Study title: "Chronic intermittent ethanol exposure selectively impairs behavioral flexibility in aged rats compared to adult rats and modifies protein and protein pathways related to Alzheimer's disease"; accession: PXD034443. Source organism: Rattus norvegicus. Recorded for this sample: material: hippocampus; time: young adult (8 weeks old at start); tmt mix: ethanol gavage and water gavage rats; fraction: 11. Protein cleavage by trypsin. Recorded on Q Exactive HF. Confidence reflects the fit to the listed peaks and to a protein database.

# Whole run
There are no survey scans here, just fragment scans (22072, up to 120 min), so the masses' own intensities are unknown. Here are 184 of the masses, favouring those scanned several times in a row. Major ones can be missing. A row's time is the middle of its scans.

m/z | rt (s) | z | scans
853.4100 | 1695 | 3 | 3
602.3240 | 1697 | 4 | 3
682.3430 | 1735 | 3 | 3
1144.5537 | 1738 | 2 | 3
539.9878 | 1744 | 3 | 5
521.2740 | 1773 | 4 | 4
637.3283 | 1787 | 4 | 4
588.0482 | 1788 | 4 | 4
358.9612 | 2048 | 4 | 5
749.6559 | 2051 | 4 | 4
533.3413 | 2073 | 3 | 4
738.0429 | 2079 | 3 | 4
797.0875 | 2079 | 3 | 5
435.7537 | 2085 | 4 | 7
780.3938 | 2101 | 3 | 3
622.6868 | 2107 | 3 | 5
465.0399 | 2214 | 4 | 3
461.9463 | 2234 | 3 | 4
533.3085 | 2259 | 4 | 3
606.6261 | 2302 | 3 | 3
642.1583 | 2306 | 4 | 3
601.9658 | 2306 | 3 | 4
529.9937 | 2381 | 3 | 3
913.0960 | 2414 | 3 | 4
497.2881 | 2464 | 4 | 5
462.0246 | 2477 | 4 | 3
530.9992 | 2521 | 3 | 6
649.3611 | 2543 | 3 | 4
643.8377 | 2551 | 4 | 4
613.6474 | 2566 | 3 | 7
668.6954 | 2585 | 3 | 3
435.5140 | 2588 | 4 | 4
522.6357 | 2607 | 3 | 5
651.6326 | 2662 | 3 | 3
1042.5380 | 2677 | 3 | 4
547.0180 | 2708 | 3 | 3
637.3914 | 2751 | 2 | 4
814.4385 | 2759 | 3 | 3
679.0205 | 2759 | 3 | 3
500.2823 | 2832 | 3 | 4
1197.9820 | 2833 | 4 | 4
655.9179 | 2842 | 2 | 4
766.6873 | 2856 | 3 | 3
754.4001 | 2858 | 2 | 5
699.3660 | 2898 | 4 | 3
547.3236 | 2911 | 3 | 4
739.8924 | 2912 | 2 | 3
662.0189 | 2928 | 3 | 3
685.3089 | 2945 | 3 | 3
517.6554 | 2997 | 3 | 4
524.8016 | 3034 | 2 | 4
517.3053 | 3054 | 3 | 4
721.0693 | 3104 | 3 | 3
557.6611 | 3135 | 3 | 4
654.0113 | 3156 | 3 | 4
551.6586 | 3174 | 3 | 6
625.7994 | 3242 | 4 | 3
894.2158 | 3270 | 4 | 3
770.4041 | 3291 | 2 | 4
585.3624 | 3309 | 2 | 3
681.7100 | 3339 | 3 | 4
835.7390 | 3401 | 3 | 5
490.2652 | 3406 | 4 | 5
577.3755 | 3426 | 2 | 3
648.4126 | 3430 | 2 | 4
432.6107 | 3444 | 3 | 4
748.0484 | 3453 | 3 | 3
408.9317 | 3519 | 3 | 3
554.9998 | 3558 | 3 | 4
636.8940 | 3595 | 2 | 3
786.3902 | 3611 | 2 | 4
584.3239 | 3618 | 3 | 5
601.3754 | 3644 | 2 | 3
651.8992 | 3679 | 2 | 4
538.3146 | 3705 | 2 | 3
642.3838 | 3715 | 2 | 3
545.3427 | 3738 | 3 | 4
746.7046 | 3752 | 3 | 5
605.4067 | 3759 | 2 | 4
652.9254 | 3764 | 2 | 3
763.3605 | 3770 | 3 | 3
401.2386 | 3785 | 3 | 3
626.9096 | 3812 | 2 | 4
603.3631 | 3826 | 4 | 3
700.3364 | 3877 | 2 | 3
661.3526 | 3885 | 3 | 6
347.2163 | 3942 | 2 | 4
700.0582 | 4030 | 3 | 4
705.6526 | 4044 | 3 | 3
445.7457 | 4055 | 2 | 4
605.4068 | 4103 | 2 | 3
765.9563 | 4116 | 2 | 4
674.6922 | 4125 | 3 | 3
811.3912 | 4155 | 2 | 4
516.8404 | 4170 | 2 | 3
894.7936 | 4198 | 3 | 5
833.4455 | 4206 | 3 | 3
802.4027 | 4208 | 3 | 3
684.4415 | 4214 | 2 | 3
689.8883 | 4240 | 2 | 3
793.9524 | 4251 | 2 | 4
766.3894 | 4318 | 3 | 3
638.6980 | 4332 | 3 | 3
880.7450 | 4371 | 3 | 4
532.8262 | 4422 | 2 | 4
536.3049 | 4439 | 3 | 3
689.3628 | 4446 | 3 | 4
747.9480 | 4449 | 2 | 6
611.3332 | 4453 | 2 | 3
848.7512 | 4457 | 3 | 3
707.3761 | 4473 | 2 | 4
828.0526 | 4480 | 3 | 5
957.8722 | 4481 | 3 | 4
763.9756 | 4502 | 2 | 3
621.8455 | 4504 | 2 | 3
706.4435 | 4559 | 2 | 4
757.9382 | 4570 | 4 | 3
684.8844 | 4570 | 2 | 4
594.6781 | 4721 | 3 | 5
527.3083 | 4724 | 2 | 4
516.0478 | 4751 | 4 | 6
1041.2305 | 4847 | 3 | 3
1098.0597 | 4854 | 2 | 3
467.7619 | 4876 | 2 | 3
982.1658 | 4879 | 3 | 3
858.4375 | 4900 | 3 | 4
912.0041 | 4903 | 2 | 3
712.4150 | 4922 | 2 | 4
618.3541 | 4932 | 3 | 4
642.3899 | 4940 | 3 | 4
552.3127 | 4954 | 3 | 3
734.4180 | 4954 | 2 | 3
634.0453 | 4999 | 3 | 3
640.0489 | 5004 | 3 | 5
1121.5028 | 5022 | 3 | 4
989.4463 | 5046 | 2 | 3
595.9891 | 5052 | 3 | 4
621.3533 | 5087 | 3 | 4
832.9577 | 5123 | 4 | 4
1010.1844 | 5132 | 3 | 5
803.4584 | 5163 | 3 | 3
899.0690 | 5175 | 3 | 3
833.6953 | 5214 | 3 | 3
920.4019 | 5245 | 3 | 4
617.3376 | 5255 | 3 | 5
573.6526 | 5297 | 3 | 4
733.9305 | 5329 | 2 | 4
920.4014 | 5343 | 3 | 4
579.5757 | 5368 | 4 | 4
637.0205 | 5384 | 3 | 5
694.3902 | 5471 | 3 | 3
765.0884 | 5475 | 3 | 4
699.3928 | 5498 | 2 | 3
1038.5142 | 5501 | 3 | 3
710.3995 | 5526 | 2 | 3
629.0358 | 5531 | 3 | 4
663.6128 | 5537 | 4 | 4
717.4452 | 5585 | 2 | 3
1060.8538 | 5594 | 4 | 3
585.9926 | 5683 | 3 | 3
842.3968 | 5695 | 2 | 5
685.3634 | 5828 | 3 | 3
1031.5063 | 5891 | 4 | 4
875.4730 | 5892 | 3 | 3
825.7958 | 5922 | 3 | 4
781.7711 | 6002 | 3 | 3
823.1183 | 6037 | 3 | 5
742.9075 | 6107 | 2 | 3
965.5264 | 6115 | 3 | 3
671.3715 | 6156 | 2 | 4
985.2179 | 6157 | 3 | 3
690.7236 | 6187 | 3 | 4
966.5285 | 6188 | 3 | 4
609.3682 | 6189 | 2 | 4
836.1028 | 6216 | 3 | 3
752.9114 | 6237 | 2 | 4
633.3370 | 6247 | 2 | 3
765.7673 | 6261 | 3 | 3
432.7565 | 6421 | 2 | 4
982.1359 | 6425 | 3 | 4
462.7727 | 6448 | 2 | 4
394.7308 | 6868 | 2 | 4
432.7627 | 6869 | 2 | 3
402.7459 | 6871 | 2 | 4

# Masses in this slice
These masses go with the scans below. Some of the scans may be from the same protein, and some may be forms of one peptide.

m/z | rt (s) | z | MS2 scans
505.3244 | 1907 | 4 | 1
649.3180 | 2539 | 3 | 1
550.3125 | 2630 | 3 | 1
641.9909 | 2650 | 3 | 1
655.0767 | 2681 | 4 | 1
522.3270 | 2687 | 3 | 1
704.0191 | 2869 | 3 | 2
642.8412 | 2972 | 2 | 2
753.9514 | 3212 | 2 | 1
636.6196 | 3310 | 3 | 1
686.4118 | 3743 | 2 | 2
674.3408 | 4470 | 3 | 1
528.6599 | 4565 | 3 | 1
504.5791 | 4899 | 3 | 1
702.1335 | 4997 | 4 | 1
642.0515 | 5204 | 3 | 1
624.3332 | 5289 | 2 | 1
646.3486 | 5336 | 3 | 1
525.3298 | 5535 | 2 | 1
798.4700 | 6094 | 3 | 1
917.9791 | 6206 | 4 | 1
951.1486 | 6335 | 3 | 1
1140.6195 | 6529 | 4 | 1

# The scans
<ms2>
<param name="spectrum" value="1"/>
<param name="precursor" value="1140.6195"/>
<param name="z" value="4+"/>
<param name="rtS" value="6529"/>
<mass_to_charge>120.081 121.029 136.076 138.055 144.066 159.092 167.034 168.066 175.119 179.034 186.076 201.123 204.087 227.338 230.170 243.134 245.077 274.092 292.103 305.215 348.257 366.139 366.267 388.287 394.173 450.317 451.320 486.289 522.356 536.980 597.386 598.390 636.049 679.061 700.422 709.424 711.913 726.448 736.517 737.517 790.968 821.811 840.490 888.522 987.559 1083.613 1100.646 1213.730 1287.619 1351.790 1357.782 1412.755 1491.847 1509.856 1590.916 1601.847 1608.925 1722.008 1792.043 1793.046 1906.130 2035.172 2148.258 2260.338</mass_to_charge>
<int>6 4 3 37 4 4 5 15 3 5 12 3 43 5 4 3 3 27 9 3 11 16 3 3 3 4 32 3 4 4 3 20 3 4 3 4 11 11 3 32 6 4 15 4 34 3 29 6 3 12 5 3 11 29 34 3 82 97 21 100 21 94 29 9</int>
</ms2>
Candidates:
1) [+304.2071]-K[+304.2071]PPTFGDASVIALELLNSGYEFDEGSIIFNQFK[+304.2071] - 99%
Peak assignments:
120.081 → immonium F
136.076 → immonium Y
201.123 → int. SI
243.134 → int. LE
245.077 → int. DE
305.215 → cleaved tag
451.320 → y1
598.390 → y2
709.424 → y3-NH3
711.913 → b8^2
726.448 → y3
737.517 → b1
840.490 → y4
888.522 → b12-NH3^2
987.559 → y5
1083.613 → y6-NH3
1100.646 → y6
1213.730 → y7
1351.790 → b7
1357.782 → y9
1491.847 → b9-H2O
1509.856 → b9
1590.916 → b10-H2O
1601.847 → y11
1608.925 → b10
1722.008 → b11
1793.046 → b12
1906.130 → b13
2035.172 → b14
2148.258 → b15

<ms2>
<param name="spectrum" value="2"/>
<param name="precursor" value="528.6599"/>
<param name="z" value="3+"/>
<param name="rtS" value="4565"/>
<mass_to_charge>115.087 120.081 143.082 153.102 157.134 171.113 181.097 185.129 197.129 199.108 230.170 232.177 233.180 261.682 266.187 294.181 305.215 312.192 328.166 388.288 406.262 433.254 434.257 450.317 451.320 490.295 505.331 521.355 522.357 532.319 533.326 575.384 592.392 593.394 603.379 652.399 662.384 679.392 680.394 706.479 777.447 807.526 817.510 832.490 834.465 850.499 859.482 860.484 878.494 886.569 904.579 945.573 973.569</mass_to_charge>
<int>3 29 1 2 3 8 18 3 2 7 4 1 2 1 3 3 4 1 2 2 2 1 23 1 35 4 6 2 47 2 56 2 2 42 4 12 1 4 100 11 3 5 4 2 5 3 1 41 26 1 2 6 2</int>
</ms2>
Candidates:
1) [+304.2071]-EVFPTLAAK[+304.2071] - 99%
Peak assignments:
115.087 → int. AA-CO
120.081 → immonium F
143.082 → int. AA
157.134 → int. LA-CO
171.113 → int. PT-CO
181.097 → int. PT-H2O
185.129 → int. LA
199.108 → int. PT
261.682 → y2^2
294.181 → int. PTL-H2O
305.215 → cleaved tag
312.192 → int. PTL
406.262 → a1
434.257 → b1
451.320 → y1
505.331 → a2
522.357 → y2
533.326 → b2
575.384 → y3-H2O
593.394 → y3
652.399 → a3
662.384 → b3-H2O
680.394 → b3
706.479 → y4
777.447 → b4
807.526 → y5
850.499 → a5
860.484 → b5-H2O
878.494 → b5
886.569 → y6-H2O
904.579 → y6
973.569 → b6-H2O

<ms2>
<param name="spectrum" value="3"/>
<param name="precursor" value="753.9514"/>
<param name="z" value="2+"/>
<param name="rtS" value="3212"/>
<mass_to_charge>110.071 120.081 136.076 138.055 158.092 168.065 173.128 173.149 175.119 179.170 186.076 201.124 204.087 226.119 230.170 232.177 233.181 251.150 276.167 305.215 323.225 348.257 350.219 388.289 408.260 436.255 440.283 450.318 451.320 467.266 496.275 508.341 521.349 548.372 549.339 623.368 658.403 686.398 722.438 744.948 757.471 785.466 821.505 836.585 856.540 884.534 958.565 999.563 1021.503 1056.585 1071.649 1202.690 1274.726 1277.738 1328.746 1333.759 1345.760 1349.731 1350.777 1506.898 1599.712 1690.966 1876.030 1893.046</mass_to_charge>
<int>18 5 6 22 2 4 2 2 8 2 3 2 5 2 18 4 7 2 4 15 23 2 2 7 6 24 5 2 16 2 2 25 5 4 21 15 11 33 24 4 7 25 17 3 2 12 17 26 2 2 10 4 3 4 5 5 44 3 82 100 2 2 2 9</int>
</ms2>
Candidates:
1) [+304.2071]-MLHVVDGK[+304.2071] - 99%
Peak assignments:
110.071 → immonium H
251.150 → int. LH
305.215 → cleaved tag
350.219 → int. LHV
408.260 → a1
436.255 → b1
451.320 → y1
508.341 → y2
521.349 → a2
549.339 → b2
623.368 → y3
658.403 → a3
686.398 → b3
722.438 → y4
744.948 → prec-H2O^2
757.471 → a4
785.466 → b4
821.505 → y5
856.540 → a5
884.534 → b5
958.565 → y6
999.563 → b6
1056.585 → b7
1071.649 → y7
1506.898 → prec

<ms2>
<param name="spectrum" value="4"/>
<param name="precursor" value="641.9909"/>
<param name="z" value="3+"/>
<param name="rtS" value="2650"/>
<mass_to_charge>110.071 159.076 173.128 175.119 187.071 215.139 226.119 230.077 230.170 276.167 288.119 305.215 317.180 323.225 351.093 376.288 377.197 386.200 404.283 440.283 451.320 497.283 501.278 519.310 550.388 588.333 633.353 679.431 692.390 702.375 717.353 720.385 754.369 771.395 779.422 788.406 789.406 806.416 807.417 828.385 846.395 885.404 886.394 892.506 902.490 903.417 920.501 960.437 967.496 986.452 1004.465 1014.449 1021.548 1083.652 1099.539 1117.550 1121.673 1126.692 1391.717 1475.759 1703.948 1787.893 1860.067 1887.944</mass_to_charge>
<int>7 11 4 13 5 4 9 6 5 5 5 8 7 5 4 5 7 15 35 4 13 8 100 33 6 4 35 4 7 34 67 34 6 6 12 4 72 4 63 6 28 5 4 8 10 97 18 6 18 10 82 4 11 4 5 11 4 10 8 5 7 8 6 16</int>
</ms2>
Candidates:
1) [+304.2071]-VDNSSLTGESEPQTR - 99%
Peak assignments:
159.076 → int. TG
175.119 → y1
187.071 → int. GE
215.139 → int. LT
226.119 → int. PQ
230.077 → int. DN
276.167 → y2
288.119 → int. TGE
305.215 → cleaved tag
376.288 → a1
404.283 → b1
501.278 → y4
519.310 → b2
633.353 → b3
692.390 → a4
702.375 → b4-H2O
717.353 → y6
720.385 → b4
779.422 → a5
789.406 → b5-H2O
807.417 → b5
828.385 → y7-H2O
846.395 → y7
885.404 → y8-H2O
886.394 → y8-NH3
892.506 → a6
902.490 → b6-H2O
903.417 → y8
920.501 → b6
986.452 → y9-H2O
1004.465 → y9
1021.548 → b7
1099.539 → y10-H2O
1117.550 → y10

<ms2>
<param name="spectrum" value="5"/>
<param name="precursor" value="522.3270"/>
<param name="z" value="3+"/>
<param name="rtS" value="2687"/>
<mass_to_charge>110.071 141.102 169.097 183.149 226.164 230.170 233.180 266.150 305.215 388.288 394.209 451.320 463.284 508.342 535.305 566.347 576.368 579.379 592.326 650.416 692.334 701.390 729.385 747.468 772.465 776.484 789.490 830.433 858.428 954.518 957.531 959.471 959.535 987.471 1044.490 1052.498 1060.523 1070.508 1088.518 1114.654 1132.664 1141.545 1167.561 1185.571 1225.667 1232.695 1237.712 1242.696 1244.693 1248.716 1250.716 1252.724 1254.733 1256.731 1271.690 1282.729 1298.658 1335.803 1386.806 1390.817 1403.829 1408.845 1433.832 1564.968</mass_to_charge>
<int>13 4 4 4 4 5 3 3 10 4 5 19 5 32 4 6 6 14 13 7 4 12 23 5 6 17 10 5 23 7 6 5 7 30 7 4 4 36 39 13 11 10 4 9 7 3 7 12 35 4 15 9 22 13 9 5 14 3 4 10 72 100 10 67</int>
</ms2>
Candidates:
1) [+304.2071]-SALGRPLDK[+304.2071] - 90%
Peak assignments:
226.164 → y1^2
305.215 → cleaved tag
451.320 → y1
463.284 → b2
566.347 → y2
576.368 → b3
772.465 → b5-NH3
776.484 → y4
789.490 → b5
1114.654 → b8
1564.968 → prec

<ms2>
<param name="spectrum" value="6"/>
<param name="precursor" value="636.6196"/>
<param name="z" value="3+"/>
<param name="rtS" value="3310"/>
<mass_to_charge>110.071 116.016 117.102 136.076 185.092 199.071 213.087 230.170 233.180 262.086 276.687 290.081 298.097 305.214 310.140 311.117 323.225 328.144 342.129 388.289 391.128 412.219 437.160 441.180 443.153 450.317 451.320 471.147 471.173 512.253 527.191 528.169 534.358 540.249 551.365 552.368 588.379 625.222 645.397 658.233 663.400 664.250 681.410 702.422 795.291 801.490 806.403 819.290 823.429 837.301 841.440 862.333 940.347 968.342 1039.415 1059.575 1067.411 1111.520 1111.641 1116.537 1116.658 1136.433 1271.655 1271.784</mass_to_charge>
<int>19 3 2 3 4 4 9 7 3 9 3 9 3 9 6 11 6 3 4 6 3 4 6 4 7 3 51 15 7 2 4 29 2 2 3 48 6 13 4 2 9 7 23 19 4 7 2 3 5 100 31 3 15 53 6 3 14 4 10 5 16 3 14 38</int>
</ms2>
Candidates:
1) [+42.0106]-MHC[+57.0215]GPPDMVC[+57.0215]ETK[+304.2071] - 99%
Peak assignments:
110.071 → immonium H
185.092 → int. PD-CO
213.087 → int. PD
262.086 → int. C[+57.0215]E-CO
276.687 → y2^2
290.081 → int. C[+57.0215]E
298.097 → int. HC[+57.0215]
305.214 → cleaved tag
310.140 → int. PPD
311.117 → b2
391.128 → int. C[+57.0215]ET
412.219 → y4-H2O^2
441.180 → int. PPDM
443.153 → a3
451.320 → y1
471.147 → b3
528.169 → b4
534.358 → y2-H2O
540.249 → int. PPDMV
552.368 → y2
625.222 → b5
663.400 → y3-H2O
681.410 → y3
819.290 → b7-H2O
823.429 → y4-H2O
837.301 → b7
841.440 → y4
940.347 → a8
968.342 → b8
1039.415 → a9
1067.411 → b9

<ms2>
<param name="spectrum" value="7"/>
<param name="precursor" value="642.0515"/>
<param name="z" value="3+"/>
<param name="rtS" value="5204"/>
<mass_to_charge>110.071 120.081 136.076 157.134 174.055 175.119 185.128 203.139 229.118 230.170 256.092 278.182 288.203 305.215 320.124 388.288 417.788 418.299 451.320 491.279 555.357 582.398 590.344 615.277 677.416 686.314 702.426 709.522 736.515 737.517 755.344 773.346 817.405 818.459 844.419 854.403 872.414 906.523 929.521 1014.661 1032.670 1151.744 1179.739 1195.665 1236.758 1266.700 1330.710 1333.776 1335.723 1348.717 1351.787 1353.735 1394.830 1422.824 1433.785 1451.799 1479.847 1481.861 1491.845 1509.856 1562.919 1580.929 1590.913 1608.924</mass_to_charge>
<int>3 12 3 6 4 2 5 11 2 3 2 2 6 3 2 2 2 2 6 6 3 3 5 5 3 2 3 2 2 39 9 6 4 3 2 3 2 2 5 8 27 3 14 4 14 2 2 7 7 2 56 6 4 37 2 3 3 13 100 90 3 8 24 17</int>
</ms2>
Relative to scan 1, this peptide measures about 2635.32 Da lighter. The peaks in common include that scan's b1, b7, b9 and b10.
Candidates:
1) [+304.2071]-K[+304.2071]PPTFGDASVIAL - 99%
Peak assignments:
120.081 → immonium F
185.128 → y2-H2O
203.139 → y2
305.215 → cleaved tag
320.124 → int. FGD
417.788 → b2^2
615.277 → int. PPTFGD
709.522 → a1
737.517 → b1
1014.661 → b4-H2O
1032.670 → b4
1151.744 → a5
1179.739 → b5
1236.758 → b6
1333.776 → b7-H2O
1351.787 → b7
1394.830 → a8
1422.824 → b8
1481.861 → a9
1491.845 → b9-H2O
1509.856 → b9
1580.929 → a10
1590.913 → b10-H2O
1608.924 → b10

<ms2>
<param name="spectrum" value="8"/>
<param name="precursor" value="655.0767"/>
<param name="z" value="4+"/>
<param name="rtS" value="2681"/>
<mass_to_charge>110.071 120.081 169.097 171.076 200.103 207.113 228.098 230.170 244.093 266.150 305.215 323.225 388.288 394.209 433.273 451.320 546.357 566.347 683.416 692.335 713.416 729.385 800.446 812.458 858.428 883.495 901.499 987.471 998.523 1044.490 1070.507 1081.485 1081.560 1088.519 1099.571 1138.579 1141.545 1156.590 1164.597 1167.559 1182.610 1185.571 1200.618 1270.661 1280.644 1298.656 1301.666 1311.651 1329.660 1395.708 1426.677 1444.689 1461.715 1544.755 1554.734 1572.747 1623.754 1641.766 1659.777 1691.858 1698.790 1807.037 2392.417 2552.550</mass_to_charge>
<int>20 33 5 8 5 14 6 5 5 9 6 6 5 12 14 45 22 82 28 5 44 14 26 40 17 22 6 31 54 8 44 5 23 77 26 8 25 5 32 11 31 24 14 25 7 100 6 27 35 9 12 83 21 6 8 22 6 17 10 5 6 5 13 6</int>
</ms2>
Candidates:
1) [+304.2071]-QIHEADTTEDQSGTSFDK[+304.2071] - 99%
Peak assignments:
110.071 → immonium H
120.081 → immonium F
244.093 → int. DQ
305.215 → cleaved tag
433.273 → b1
451.320 → y1
546.357 → b2
566.347 → y2
683.416 → b3
713.416 → y3
800.446 → y4
812.458 → b4
883.495 → b5
901.499 → y5
998.523 → b6
1081.560 → b7-H2O
1099.571 → b7
1156.590 → y8-NH3
1182.610 → b8-H2O
1200.618 → b8
1301.666 → a9
1311.651 → b9-H2O
1329.660 → b9
1426.677 → b10-H2O
1444.689 → b10
1544.755 → a11
1554.734 → b11-H2O
1572.747 → b11
1641.766 → b12-H2O
1659.777 → b12
1698.790 → b13-H2O

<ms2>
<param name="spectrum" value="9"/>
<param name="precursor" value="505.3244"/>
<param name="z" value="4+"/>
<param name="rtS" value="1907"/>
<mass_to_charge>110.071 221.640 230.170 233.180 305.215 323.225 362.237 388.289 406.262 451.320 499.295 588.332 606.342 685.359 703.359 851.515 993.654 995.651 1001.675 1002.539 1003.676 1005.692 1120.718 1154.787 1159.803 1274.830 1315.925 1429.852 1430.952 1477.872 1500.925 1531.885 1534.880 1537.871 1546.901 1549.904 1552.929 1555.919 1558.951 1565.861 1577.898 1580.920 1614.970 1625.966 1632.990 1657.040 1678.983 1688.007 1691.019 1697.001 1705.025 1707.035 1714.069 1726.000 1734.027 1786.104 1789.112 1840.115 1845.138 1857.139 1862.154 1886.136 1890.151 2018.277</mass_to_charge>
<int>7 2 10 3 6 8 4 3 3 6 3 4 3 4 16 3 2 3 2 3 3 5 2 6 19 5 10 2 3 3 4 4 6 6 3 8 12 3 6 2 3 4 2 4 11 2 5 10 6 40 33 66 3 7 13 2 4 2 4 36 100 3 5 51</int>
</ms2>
Candidates:
1) [+304.2071]-GPEDK[+304.2071]K[+304.2071]K[+304.2071] - 90%
Peak assignments:
305.215 → cleaved tag
362.237 → b1
451.320 → y1
588.332 → b3
703.359 → b4
1315.925 → y3
1430.952 → y4
1657.040 → y6
2018.277 → prec

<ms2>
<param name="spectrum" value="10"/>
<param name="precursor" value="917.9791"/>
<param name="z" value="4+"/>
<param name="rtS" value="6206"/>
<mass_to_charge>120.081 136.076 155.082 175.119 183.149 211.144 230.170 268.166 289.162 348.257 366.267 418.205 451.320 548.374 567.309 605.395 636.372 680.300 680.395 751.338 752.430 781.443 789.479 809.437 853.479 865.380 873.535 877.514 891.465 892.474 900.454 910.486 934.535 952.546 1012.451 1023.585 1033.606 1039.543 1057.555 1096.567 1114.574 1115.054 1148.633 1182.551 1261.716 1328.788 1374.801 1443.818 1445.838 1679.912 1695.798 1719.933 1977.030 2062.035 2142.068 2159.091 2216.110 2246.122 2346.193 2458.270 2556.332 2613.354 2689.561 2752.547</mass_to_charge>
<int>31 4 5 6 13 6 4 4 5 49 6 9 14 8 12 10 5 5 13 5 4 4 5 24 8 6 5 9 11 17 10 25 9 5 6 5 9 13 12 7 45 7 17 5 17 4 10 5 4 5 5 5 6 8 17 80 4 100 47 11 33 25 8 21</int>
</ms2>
Candidates:
1) [+304.2071]-FDLETFGPLVSPPIRPSLSEGLFNAFDENR - 99%
Peak assignments:
120.081 → immonium F
155.082 → int. GP
175.119 → y1
183.149 → int. PL-CO
211.144 → int. PL
268.166 → int. GPL
289.162 → y2
418.205 → y3
567.309 → b2
680.300 → y5
680.395 → b3
751.338 → y6
781.443 → a4
809.437 → b4
865.380 → y7
892.474 → b5-H2O
910.486 → b5
1012.451 → y8
1039.543 → b6-H2O
1057.555 → b6
1096.567 → b7-H2O
1114.574 → b7
1115.054 → y20-NH3^2
1182.551 → y10
1695.798 → y15
2062.035 → y18
2142.068 → y19-NH3
2159.091 → y19
2246.122 → y20
2458.270 → y22

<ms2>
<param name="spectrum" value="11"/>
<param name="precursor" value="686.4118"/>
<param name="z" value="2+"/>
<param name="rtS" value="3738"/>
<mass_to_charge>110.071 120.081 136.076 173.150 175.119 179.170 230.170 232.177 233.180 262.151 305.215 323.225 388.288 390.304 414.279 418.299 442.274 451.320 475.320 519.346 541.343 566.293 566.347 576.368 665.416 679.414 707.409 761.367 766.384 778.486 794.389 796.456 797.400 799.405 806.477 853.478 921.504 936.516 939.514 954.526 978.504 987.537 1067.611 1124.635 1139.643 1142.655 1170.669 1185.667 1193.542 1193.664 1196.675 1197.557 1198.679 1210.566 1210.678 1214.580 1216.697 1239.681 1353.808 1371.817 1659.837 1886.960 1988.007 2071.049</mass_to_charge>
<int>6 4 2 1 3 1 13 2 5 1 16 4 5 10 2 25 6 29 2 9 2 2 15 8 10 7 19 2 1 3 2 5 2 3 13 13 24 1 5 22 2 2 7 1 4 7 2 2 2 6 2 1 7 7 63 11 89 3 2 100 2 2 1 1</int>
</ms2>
Candidates:
1) [+304.2071]-LTGMVDK[+304.2071] - 99%
Peak assignments:
305.215 → cleaved tag
390.304 → a1
418.299 → b1
451.320 → y1
519.346 → b2
566.347 → y2
576.368 → b3
665.416 → y3
679.414 → a4
707.409 → b4
778.486 → a5
796.456 → y4
806.477 → b5
853.478 → y5
921.504 → b6
936.516 → y6-H2O
954.526 → y6
1371.817 → prec

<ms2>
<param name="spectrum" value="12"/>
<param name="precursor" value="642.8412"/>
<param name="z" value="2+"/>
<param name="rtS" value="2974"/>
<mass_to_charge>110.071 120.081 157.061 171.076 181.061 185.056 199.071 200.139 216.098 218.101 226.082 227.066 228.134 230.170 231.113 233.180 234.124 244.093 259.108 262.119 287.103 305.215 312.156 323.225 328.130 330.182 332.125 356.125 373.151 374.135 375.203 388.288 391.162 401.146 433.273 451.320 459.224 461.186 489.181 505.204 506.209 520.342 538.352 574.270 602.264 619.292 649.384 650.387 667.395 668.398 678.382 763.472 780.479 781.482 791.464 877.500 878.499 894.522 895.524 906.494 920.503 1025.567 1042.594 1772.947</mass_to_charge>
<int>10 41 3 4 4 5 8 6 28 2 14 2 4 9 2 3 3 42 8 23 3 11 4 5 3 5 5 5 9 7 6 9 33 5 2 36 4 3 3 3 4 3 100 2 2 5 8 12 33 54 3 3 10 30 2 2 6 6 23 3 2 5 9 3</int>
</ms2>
Candidates:
1) NEFNLESK[+304.2071] - 99%
Peak assignments:
120.081 → immonium F
200.139 → int. NL-CO
216.098 → a2
226.082 → b2-H2O
227.066 → b2-NH3
228.134 → int. NL
234.124 → int. FN-CO
244.093 → b2
262.119 → int. FN
305.215 → cleaved tag
373.151 → b3-H2O
374.135 → b3-NH3
375.203 → int. FNL
391.162 → b3
451.320 → y1
505.204 → b4
520.342 → y2-H2O
538.352 → y2
649.384 → y3-H2O
667.395 → y3
780.479 → y4
877.500 → y5-NH3
894.522 → y5

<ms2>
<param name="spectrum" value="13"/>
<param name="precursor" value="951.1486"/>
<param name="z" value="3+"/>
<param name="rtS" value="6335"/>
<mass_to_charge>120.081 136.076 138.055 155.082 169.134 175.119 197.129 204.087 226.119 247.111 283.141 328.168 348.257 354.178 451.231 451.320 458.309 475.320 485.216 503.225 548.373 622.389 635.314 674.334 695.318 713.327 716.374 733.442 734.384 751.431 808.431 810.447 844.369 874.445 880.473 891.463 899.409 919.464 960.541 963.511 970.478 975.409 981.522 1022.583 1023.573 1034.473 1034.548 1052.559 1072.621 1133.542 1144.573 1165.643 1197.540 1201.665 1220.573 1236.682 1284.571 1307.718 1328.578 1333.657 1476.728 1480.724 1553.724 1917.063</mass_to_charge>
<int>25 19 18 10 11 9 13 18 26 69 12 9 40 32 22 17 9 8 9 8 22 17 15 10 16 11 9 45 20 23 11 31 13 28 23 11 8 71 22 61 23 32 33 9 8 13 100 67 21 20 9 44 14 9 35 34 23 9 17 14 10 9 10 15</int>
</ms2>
Candidates:
1) [+304.2071]-GLFEETALAAFLSYC[+57.0215]PGM[+15.9949]DVALR - 55%
2) [+304.2071]-GLFEETALAAFLSYC[+57.0215]P[+15.9949]GMDVALR - 40%
The site of the modification is ambiguous.
Peak assignments for the first candidate:
120.081 → immonium F
136.076 → immonium Y
175.119 → y1
458.309 → y4
475.320 → b2
622.389 → b3
751.431 → b4
810.447 → y8-CH4SO
874.445 → y8
880.473 → b5
963.511 → b6-H2O
970.478 → y9-CH4SO
981.522 → b6
1034.473 → y9
1034.548 → b7-H2O
1052.559 → b7
1133.542 → y10-CH4SO
1165.643 → b8
1197.540 → y10
1220.573 → y11-CH4SO
1236.682 → b9
1284.571 → y11
1307.718 → b10
1333.657 → y12-CH4SO
1480.724 → y13-CH4SO

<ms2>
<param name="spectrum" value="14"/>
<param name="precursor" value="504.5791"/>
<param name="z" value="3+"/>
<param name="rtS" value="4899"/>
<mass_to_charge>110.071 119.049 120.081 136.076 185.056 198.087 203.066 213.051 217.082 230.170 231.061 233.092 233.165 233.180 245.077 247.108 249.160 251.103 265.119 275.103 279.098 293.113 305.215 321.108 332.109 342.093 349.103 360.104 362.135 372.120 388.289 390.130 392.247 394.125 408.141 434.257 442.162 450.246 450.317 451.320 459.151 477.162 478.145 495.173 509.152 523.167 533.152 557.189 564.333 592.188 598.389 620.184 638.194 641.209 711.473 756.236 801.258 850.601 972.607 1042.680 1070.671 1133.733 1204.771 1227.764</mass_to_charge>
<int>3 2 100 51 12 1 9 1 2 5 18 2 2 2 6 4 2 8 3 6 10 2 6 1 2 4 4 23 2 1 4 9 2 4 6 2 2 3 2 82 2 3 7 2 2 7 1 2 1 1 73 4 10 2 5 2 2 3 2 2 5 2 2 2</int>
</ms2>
Candidates:
1) DDEYDYLFK[+304.2071] - 99%
Peak assignments:
120.081 → immonium F
136.076 → immonium Y
203.066 → a2
213.051 → b2-H2O
217.082 → int. DE-CO
231.061 → b2
245.077 → int. DE
251.103 → int. YD-CO
265.119 → int. EY-CO
275.103 → int. EY-H2O
279.098 → int. YD
293.113 → int. EY
305.215 → cleaved tag
332.109 → a3
342.093 → b3-H2O
360.104 → b3
390.130 → int. DEY-H2O
408.141 → int. DEY
442.162 → int. YDY
451.320 → y1
495.173 → a4
523.167 → b4
598.389 → y2
620.184 → b5-H2O
638.194 → b5
711.473 → y3
801.258 → b6

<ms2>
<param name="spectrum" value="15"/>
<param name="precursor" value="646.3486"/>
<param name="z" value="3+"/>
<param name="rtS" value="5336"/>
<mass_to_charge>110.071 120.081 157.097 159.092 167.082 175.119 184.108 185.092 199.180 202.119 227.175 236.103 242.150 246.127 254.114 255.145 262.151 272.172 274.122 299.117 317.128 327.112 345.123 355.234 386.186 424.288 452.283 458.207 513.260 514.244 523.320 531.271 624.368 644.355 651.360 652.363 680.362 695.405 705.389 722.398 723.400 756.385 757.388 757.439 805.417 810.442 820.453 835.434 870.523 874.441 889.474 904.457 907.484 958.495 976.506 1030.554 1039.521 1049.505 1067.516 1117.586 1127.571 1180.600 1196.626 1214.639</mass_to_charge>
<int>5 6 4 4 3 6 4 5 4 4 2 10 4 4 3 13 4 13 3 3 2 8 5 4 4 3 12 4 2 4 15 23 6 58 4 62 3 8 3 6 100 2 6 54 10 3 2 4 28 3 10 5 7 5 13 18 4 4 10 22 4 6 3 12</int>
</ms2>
Candidates:
1) [+304.2071]-FAEAPSC[+57.0215]LIIQMPR - 99%
Peak assignments:
120.081 → immonium F
157.097 → int. PS-CO
167.082 → int. PS-H2O
175.119 → y1
185.092 → int. PS
199.180 → int. LI-CO
227.175 → int. LI
242.150 → int. IQ
246.127 → int. C[+57.0215]L-CO
255.145 → y2-NH3
272.172 → y2
274.122 → int. C[+57.0215]L
327.112 → int. PSC[+57.0215]-H2O
345.123 → int. PSC[+57.0215]
355.234 → int. IIQ
386.186 → y3-NH3
424.288 → a1
452.283 → b1
458.207 → int. PSC[+57.0215]L
513.260 → y4-H2O
514.244 → y4-NH3
523.320 → b2
531.271 → y4
624.368 → a3
644.355 → y5
652.363 → b3
695.405 → a4
705.389 → b4-H2O
723.400 → b4
757.439 → y6
820.453 → b5
870.523 → y7
889.474 → b6-H2O
907.484 → b6
1030.554 → y8
1039.521 → a7
1049.505 → b7-H2O
1067.516 → b7
1117.586 → y9
1180.600 → b8
1196.626 → y10-H2O
1214.639 → y10

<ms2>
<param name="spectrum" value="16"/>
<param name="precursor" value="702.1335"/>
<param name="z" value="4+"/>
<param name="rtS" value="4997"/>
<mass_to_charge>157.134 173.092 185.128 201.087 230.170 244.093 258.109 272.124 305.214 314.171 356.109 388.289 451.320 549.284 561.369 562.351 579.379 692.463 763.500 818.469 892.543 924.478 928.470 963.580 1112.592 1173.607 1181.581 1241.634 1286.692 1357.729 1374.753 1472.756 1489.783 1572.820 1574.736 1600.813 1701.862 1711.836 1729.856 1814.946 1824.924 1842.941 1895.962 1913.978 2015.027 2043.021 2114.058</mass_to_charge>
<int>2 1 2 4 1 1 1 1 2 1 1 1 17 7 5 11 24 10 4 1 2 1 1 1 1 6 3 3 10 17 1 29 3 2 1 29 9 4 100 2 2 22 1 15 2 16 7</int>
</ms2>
Candidates:
1) [+304.2071]-EDIRPEEIADQELAEAIQK[+304.2071] - 99%
Peak assignments:
157.134 → int. IA-CO
173.092 → int. AE-CO
185.128 → int. IA
201.087 → int. AE
244.093 → int. DQ
258.109 → int. QE
272.124 → int. AEA
305.214 → cleaved tag
314.171 → int. EIA
451.320 → y1
549.284 → b2
561.369 → y2-H2O
562.351 → y2-NH3
579.379 → y2
692.463 → y3
763.500 → y4
818.469 → b4
892.543 → y5
963.580 → y6
1173.607 → b7
1286.692 → b8
1357.729 → b9
1472.756 → b10
1572.820 → a11
1600.813 → b11
1701.862 → a12
1711.836 → b12-H2O
1729.856 → b12
1814.946 → a13
1824.924 → b13-H2O
1842.941 → b13
1895.962 → b14-H2O
1913.978 → b14
2015.027 → a15
2043.021 → b15
2114.058 → b16

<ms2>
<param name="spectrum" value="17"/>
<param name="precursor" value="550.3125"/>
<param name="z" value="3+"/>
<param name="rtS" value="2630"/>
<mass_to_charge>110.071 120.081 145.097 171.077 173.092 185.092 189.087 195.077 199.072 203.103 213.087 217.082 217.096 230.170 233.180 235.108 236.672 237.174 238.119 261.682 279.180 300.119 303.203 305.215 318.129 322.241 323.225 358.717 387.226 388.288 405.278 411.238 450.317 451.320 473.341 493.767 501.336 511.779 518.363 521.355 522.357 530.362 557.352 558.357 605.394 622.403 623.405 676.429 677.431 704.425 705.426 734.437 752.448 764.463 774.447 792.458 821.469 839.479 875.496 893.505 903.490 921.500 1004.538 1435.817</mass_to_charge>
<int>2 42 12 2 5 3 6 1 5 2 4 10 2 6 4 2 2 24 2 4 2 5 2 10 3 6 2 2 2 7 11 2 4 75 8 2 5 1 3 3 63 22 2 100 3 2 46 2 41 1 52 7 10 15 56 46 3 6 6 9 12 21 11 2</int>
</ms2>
Candidates: unidentified

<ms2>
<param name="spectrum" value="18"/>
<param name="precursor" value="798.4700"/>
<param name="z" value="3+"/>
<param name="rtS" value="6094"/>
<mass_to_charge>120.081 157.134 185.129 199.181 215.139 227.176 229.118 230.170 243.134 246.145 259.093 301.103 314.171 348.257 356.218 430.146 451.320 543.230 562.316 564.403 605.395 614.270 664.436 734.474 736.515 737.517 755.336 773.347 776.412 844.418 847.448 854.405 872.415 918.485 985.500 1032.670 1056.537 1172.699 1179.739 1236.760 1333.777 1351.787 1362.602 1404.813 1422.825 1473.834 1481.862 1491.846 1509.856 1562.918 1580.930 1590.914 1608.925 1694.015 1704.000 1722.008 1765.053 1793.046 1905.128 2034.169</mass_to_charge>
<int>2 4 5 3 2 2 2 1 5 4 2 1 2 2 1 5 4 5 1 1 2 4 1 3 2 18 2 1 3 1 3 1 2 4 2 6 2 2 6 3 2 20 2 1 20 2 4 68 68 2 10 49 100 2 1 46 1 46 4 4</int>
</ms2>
Relative to scan 7, the neutral mass is about 469.26 Da heavier. The peaks in common include that scan's b1, b4, b5, b6, b7, b8, b9 and b10.
Candidates:
1) [+304.2071]-K[+304.2071]PPTFGDASVIALELLN - 99%
Peak assignments:
120.081 → immonium F
157.134 → int. IA-CO
185.129 → int. IA
199.181 → int. LL-CO
215.139 → int. LE-CO
227.176 → int. LL
229.118 → y2-NH3
243.134 → int. LE
246.145 → y2
314.171 → int. ALE
356.218 → int. LEL
737.517 → b1
1032.670 → b4
1179.739 → b5
1236.760 → b6
1333.777 → b7-H2O
1351.787 → b7
1404.813 → b8-H2O
1422.825 → b8
1481.862 → a9
1491.846 → b9-H2O
1509.856 → b9
1580.930 → a10
1590.914 → b10-H2O
1608.925 → b10
1694.015 → a11
1704.000 → b11-H2O
1722.008 → b11
1765.053 → a12
1793.046 → b12

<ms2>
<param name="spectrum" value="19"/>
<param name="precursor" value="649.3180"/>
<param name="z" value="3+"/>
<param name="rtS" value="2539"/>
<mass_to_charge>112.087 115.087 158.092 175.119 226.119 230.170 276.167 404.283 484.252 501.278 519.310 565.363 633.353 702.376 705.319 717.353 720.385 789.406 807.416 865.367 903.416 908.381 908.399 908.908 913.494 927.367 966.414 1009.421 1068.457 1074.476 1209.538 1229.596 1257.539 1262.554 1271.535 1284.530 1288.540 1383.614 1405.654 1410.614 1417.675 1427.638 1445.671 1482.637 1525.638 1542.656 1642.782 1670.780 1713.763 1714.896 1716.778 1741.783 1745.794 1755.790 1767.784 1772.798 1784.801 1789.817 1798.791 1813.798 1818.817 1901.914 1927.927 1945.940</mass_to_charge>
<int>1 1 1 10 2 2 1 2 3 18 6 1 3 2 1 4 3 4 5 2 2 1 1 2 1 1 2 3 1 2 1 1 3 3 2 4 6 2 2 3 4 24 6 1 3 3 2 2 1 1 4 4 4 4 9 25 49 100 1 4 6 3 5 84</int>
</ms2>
Relative to scan 4, this peptide measures about 21.98 Da heavier. Recurring here: that scan's b2, b3, b4, b5, y1, y2, y4 and y6.
Candidates:
1) [+304.2071]-VDNSSLTGESEPQTR and a sodium ion in place of a proton (+21.982 Da), position not fixed by the fragments - 90%
Peak assignments:
112.087 → immonium R-NH3
158.092 → y1-NH3
175.119 → y1
276.167 → y2
404.283 → b1
484.252 → y4-NH3
501.278 → y4
519.310 → b2
633.353 → b3
702.376 → b4-H2O
705.319 → y13-H2O^2
717.353 → y6
720.385 → b4
789.406 → b5-H2O
807.416 → b5
1009.421 → y9-NH3
1209.538 → y11-NH3
1229.596 → b9
1410.614 → y13-NH3
1417.675 → a11
1427.638 → y13
1445.671 → b11
1525.638 → y14-NH3
1542.656 → y14
1642.782 → a13
1670.780 → b13
1945.940 → prec

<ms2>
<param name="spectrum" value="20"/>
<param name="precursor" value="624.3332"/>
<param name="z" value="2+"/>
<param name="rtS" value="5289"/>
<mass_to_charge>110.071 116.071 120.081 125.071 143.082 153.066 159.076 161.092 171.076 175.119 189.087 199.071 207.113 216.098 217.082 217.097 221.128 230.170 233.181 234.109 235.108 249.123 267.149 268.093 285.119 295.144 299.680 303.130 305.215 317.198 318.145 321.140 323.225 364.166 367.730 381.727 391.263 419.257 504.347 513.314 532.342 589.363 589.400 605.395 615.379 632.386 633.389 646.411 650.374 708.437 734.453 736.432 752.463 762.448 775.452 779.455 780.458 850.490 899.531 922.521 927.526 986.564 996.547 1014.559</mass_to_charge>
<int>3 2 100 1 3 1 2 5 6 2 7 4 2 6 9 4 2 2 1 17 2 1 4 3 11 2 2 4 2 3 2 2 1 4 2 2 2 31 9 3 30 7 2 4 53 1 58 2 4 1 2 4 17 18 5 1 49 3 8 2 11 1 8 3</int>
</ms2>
Candidates:
1) [+304.2071]-NITFFSTN - 99%
Peak assignments:
120.081 → immonium F
161.092 → int. ST-CO
171.076 → int. ST-H2O
189.087 → int. ST
207.113 → int. FS-CO
216.098 → y2-H2O
217.082 → y2-NH3
217.097 → int. FS-H2O
221.128 → int. TF-CO
234.109 → y2
235.108 → int. FS
249.123 → int. TF
267.149 → int. FF-CO
295.144 → int. FF
303.130 → y3-H2O
305.215 → cleaved tag
321.140 → y3
391.263 → a1
419.257 → b1
504.347 → a2
532.342 → b2
605.395 → a3
615.379 → b3-H2O
633.389 → b3
752.463 → a4
762.448 → b4-H2O
780.458 → b4
899.531 → a5
927.526 → b5
986.564 → a6
996.547 → b6-H2O
1014.559 → b6

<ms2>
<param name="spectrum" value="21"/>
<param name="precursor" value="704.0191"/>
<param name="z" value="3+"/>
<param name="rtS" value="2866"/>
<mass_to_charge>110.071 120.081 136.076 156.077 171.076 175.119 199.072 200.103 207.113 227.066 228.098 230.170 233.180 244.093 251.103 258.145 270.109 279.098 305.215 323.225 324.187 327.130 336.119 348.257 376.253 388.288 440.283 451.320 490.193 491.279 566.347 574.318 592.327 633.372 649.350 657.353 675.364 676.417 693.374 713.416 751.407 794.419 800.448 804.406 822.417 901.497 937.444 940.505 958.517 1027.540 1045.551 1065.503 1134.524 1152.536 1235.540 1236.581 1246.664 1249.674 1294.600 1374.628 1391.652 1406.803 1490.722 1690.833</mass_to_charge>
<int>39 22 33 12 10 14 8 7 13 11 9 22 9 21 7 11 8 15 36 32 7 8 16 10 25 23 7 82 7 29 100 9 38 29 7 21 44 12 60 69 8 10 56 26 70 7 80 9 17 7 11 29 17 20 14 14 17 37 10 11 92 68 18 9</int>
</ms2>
Relative to scan 8, the neutral mass is about 507.24 Da lighter. Recurring here: that scan's y1, y2, y3, y4 and y5. Shifted by that mass: scan 8's b5 to 376.253 (b1 here), b6 to 491.279 (b2 here), b7 to 592.327 (b3 here), b8 to 693.374 (b4 here), b9 to 822.417 (b5 here).
Candidates:
1) [+304.2071]-ADTTEDQSGTSFDK[+304.2071] - 99%
Peak assignments:
120.081 → immonium F
244.093 → int. DQ
305.215 → cleaved tag
348.257 → a1
376.253 → b1
451.320 → y1
491.279 → b2
566.347 → y2
574.318 → b3-H2O
592.327 → b3
675.364 → b4-H2O
693.374 → b4
713.416 → y3
794.419 → a5
800.448 → y4
804.406 → b5-H2O
822.417 → b5
901.497 → y5
937.444 → b6
940.505 → y6-H2O
958.517 → y6
1027.540 → y7-H2O
1045.551 → y7
1065.503 → b7
1134.524 → b8-H2O
1152.536 → b8

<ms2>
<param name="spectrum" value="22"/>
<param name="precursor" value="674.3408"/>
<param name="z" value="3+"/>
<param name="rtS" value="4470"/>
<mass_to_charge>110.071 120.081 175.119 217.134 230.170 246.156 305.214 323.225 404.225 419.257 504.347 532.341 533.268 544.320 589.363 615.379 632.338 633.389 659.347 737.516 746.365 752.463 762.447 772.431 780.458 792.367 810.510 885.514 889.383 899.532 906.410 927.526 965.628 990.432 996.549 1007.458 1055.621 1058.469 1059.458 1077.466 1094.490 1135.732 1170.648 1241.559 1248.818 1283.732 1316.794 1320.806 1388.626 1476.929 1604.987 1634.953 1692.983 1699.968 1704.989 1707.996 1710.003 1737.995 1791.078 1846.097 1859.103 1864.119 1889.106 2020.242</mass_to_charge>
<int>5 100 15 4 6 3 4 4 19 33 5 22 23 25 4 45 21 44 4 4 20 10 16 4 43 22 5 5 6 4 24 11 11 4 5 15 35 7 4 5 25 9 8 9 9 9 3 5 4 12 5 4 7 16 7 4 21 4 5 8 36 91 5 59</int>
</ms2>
Relative to scan 20, the neutral mass is about 773.35 Da heavier. Recurring here: scan 20's b1, b2, b3, b4 and b5. Moved by the same mass: that scan's y2 to 1007.458 (y9 here), y3 to 1094.490 (y10 here).
Candidates:
1) [+304.2071]-NITFFSTNC[+57.0215]VEGTAR - 99%
Peak assignments:
120.081 → immonium F
175.119 → y1
246.156 → y2
305.214 → cleaved tag
404.225 → y4
419.257 → b1
504.347 → a2
532.341 → b2
533.268 → y5
615.379 → b3-H2O
632.338 → y6
633.389 → b3
752.463 → a4
762.447 → b4-H2O
780.458 → b4
792.367 → y7
889.383 → y8-NH3
899.532 → a5
906.410 → y8
927.526 → b5
990.432 → y9-NH3
996.549 → b6-H2O
1007.458 → y9
1077.466 → y10-NH3
1094.490 → y10
1241.559 → y11
1388.626 → y12

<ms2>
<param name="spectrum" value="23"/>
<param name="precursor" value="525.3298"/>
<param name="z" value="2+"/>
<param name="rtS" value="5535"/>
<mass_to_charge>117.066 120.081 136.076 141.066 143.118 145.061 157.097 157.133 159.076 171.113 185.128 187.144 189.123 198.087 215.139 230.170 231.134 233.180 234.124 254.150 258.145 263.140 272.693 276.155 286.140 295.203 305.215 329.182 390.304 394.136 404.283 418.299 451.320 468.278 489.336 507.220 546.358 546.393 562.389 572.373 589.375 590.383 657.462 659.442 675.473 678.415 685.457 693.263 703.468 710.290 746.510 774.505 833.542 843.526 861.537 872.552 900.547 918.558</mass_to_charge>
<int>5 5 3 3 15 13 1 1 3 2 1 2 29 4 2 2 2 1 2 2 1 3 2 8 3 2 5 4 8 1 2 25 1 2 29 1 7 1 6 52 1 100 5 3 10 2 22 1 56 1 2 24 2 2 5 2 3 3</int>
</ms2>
Candidates:
1) [+304.2071]-IATLASGL - 99%
Peak assignments:
117.066 → int. SG-CO
141.066 → int. AS-H2O
145.061 → int. SG
157.133 → int. LA-CO
159.076 → int. AS
171.113 → y2-H2O
185.128 → int. LA
187.144 → int. TL-CO
189.123 → y2
215.139 → int. TL
258.145 → y3-H2O
276.155 → y3
305.215 → cleaved tag
329.182 → y4-H2O
390.304 → a1
418.299 → b1
489.336 → b2
562.389 → a3
572.373 → b3-H2O
590.383 → b3
675.473 → a4
685.457 → b4-H2O
703.468 → b4
746.510 → a5
774.505 → b5
833.542 → a6
843.526 → b6-H2O
861.537 → b6
900.547 → b7-H2O
918.558 → b7

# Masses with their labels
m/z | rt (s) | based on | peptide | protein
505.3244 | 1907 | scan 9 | [+304.2071]-GPEDK[+304.2071]K[+304.2071]K[+304.2071] | Atp5f1c
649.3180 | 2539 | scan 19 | [+304.2071]-VDNSSLTGESEPQTR with a sodium ion in place of a proton (+21.982 Da) (unlocalised) | Atp1a3 (or a close relative)
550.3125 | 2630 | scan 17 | no label | -
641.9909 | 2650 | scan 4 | [+304.2071]-VDNSSLTGESEPQTR | Atp1a3 (or a close relative)
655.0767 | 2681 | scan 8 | [+304.2071]-QIHEADTTEDQSGTSFDK[+304.2071] | Atp1a3
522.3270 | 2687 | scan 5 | [+304.2071]-SALGRPLDK[+304.2071] | Pdcd6ip
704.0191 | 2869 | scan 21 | [+304.2071]-ADTTEDQSGTSFDK[+304.2071] | Atp1a3
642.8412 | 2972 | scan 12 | NEFNLESK[+304.2071] | Rab11b (or a close relative)
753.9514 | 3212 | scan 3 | [+304.2071]-MLHVVDGK[+304.2071] | Usp32
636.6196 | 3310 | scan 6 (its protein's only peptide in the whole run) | [+42.0106]-MHC[+57.0215]GPPDMVC[+57.0215]ETK[+304.2071] | Nat8l (rests on one peptide)
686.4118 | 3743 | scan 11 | [+304.2071]-LTGMVDK[+304.2071] | Gspt1
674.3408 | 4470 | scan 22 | [+304.2071]-NITFFSTNC[+57.0215]VEGTAR | Atp1a3
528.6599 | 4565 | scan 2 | [+304.2071]-EVFPTLAAK[+304.2071] | Pdcd6ip
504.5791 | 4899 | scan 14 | DDEYDYLFK[+304.2071] | Rab11b (or a close relative)
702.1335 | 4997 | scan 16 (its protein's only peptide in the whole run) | [+304.2071]-EDIRPEEIADQELAEAIQK[+304.2071] | Ddi2 (rests on one peptide)
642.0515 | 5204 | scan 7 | [+304.2071]-K[+304.2071]PPTFGDASVIAL | Atp5f1c
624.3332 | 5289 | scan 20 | [+304.2071]-NITFFSTN | Atp1a3
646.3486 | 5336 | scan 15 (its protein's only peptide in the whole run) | [+304.2071]-FAEAPSC[+57.0215]LIIQMPR | Cyld (rests on one peptide)
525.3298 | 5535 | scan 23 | [+304.2071]-IATLASGL | Atp1a3 (or a close relative)
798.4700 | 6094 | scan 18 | [+304.2071]-K[+304.2071]PPTFGDASVIALELLN | Atp5f1c
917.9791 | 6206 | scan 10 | [+304.2071]-FDLETFGPLVSPPIRPSLSEGLFNAFDENR | Usp32
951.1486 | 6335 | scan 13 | [+304.2071]-GLFEETALAAFLSYC[+57.0215]PGM[+15.9949]DVALR (site uncertain) | Atp1a3
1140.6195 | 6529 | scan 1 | [+304.2071]-K[+304.2071]PPTFGDASVIALELLNSGYEFDEGSIIFNQFK[+304.2071] | Atp5f1c

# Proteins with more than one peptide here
- Scans 1, 7, 9 and 18: 4 peptides of ATP synthase F(1) complex subunit gamma, mitochondrial (Atp5f1c, P35435). These scans cover residues 59-65 and 134-166 of its 273 residues.
- Scans 2 and 5: 2 peptides of Programmed cell death 6-interacting protein (Pdcd6ip, Q9QZA2). These scans cover residues 52-60 and 245-253 of its 873 residues.
- Scans 3 and 10: 2 peptides of ubiquitinyl hydrolase 1 (Usp32, A0ABK0LXJ2). These scans cover residues 190-197 and 286-315 of its 1675 residues.
- Scans 4, 8, 13, 19, 20, 21, 22 and 23: 7 peptides of Sodium/potassium-transporting ATPase subunit alpha-3 (Atp1a3, P06687). These scans cover residues 203-217, 231-245, 260-267, 386-403 and 947-969 of its 1013 residues. 2 of the peptides could also come from a close relative.
- Scans 12 and 14: 2 peptides of Ras-related protein Rab-11B (Rab11b, O35509). These scans cover residues 5-13 and 34-41 of its 218 residues. Each could also come from a close relative.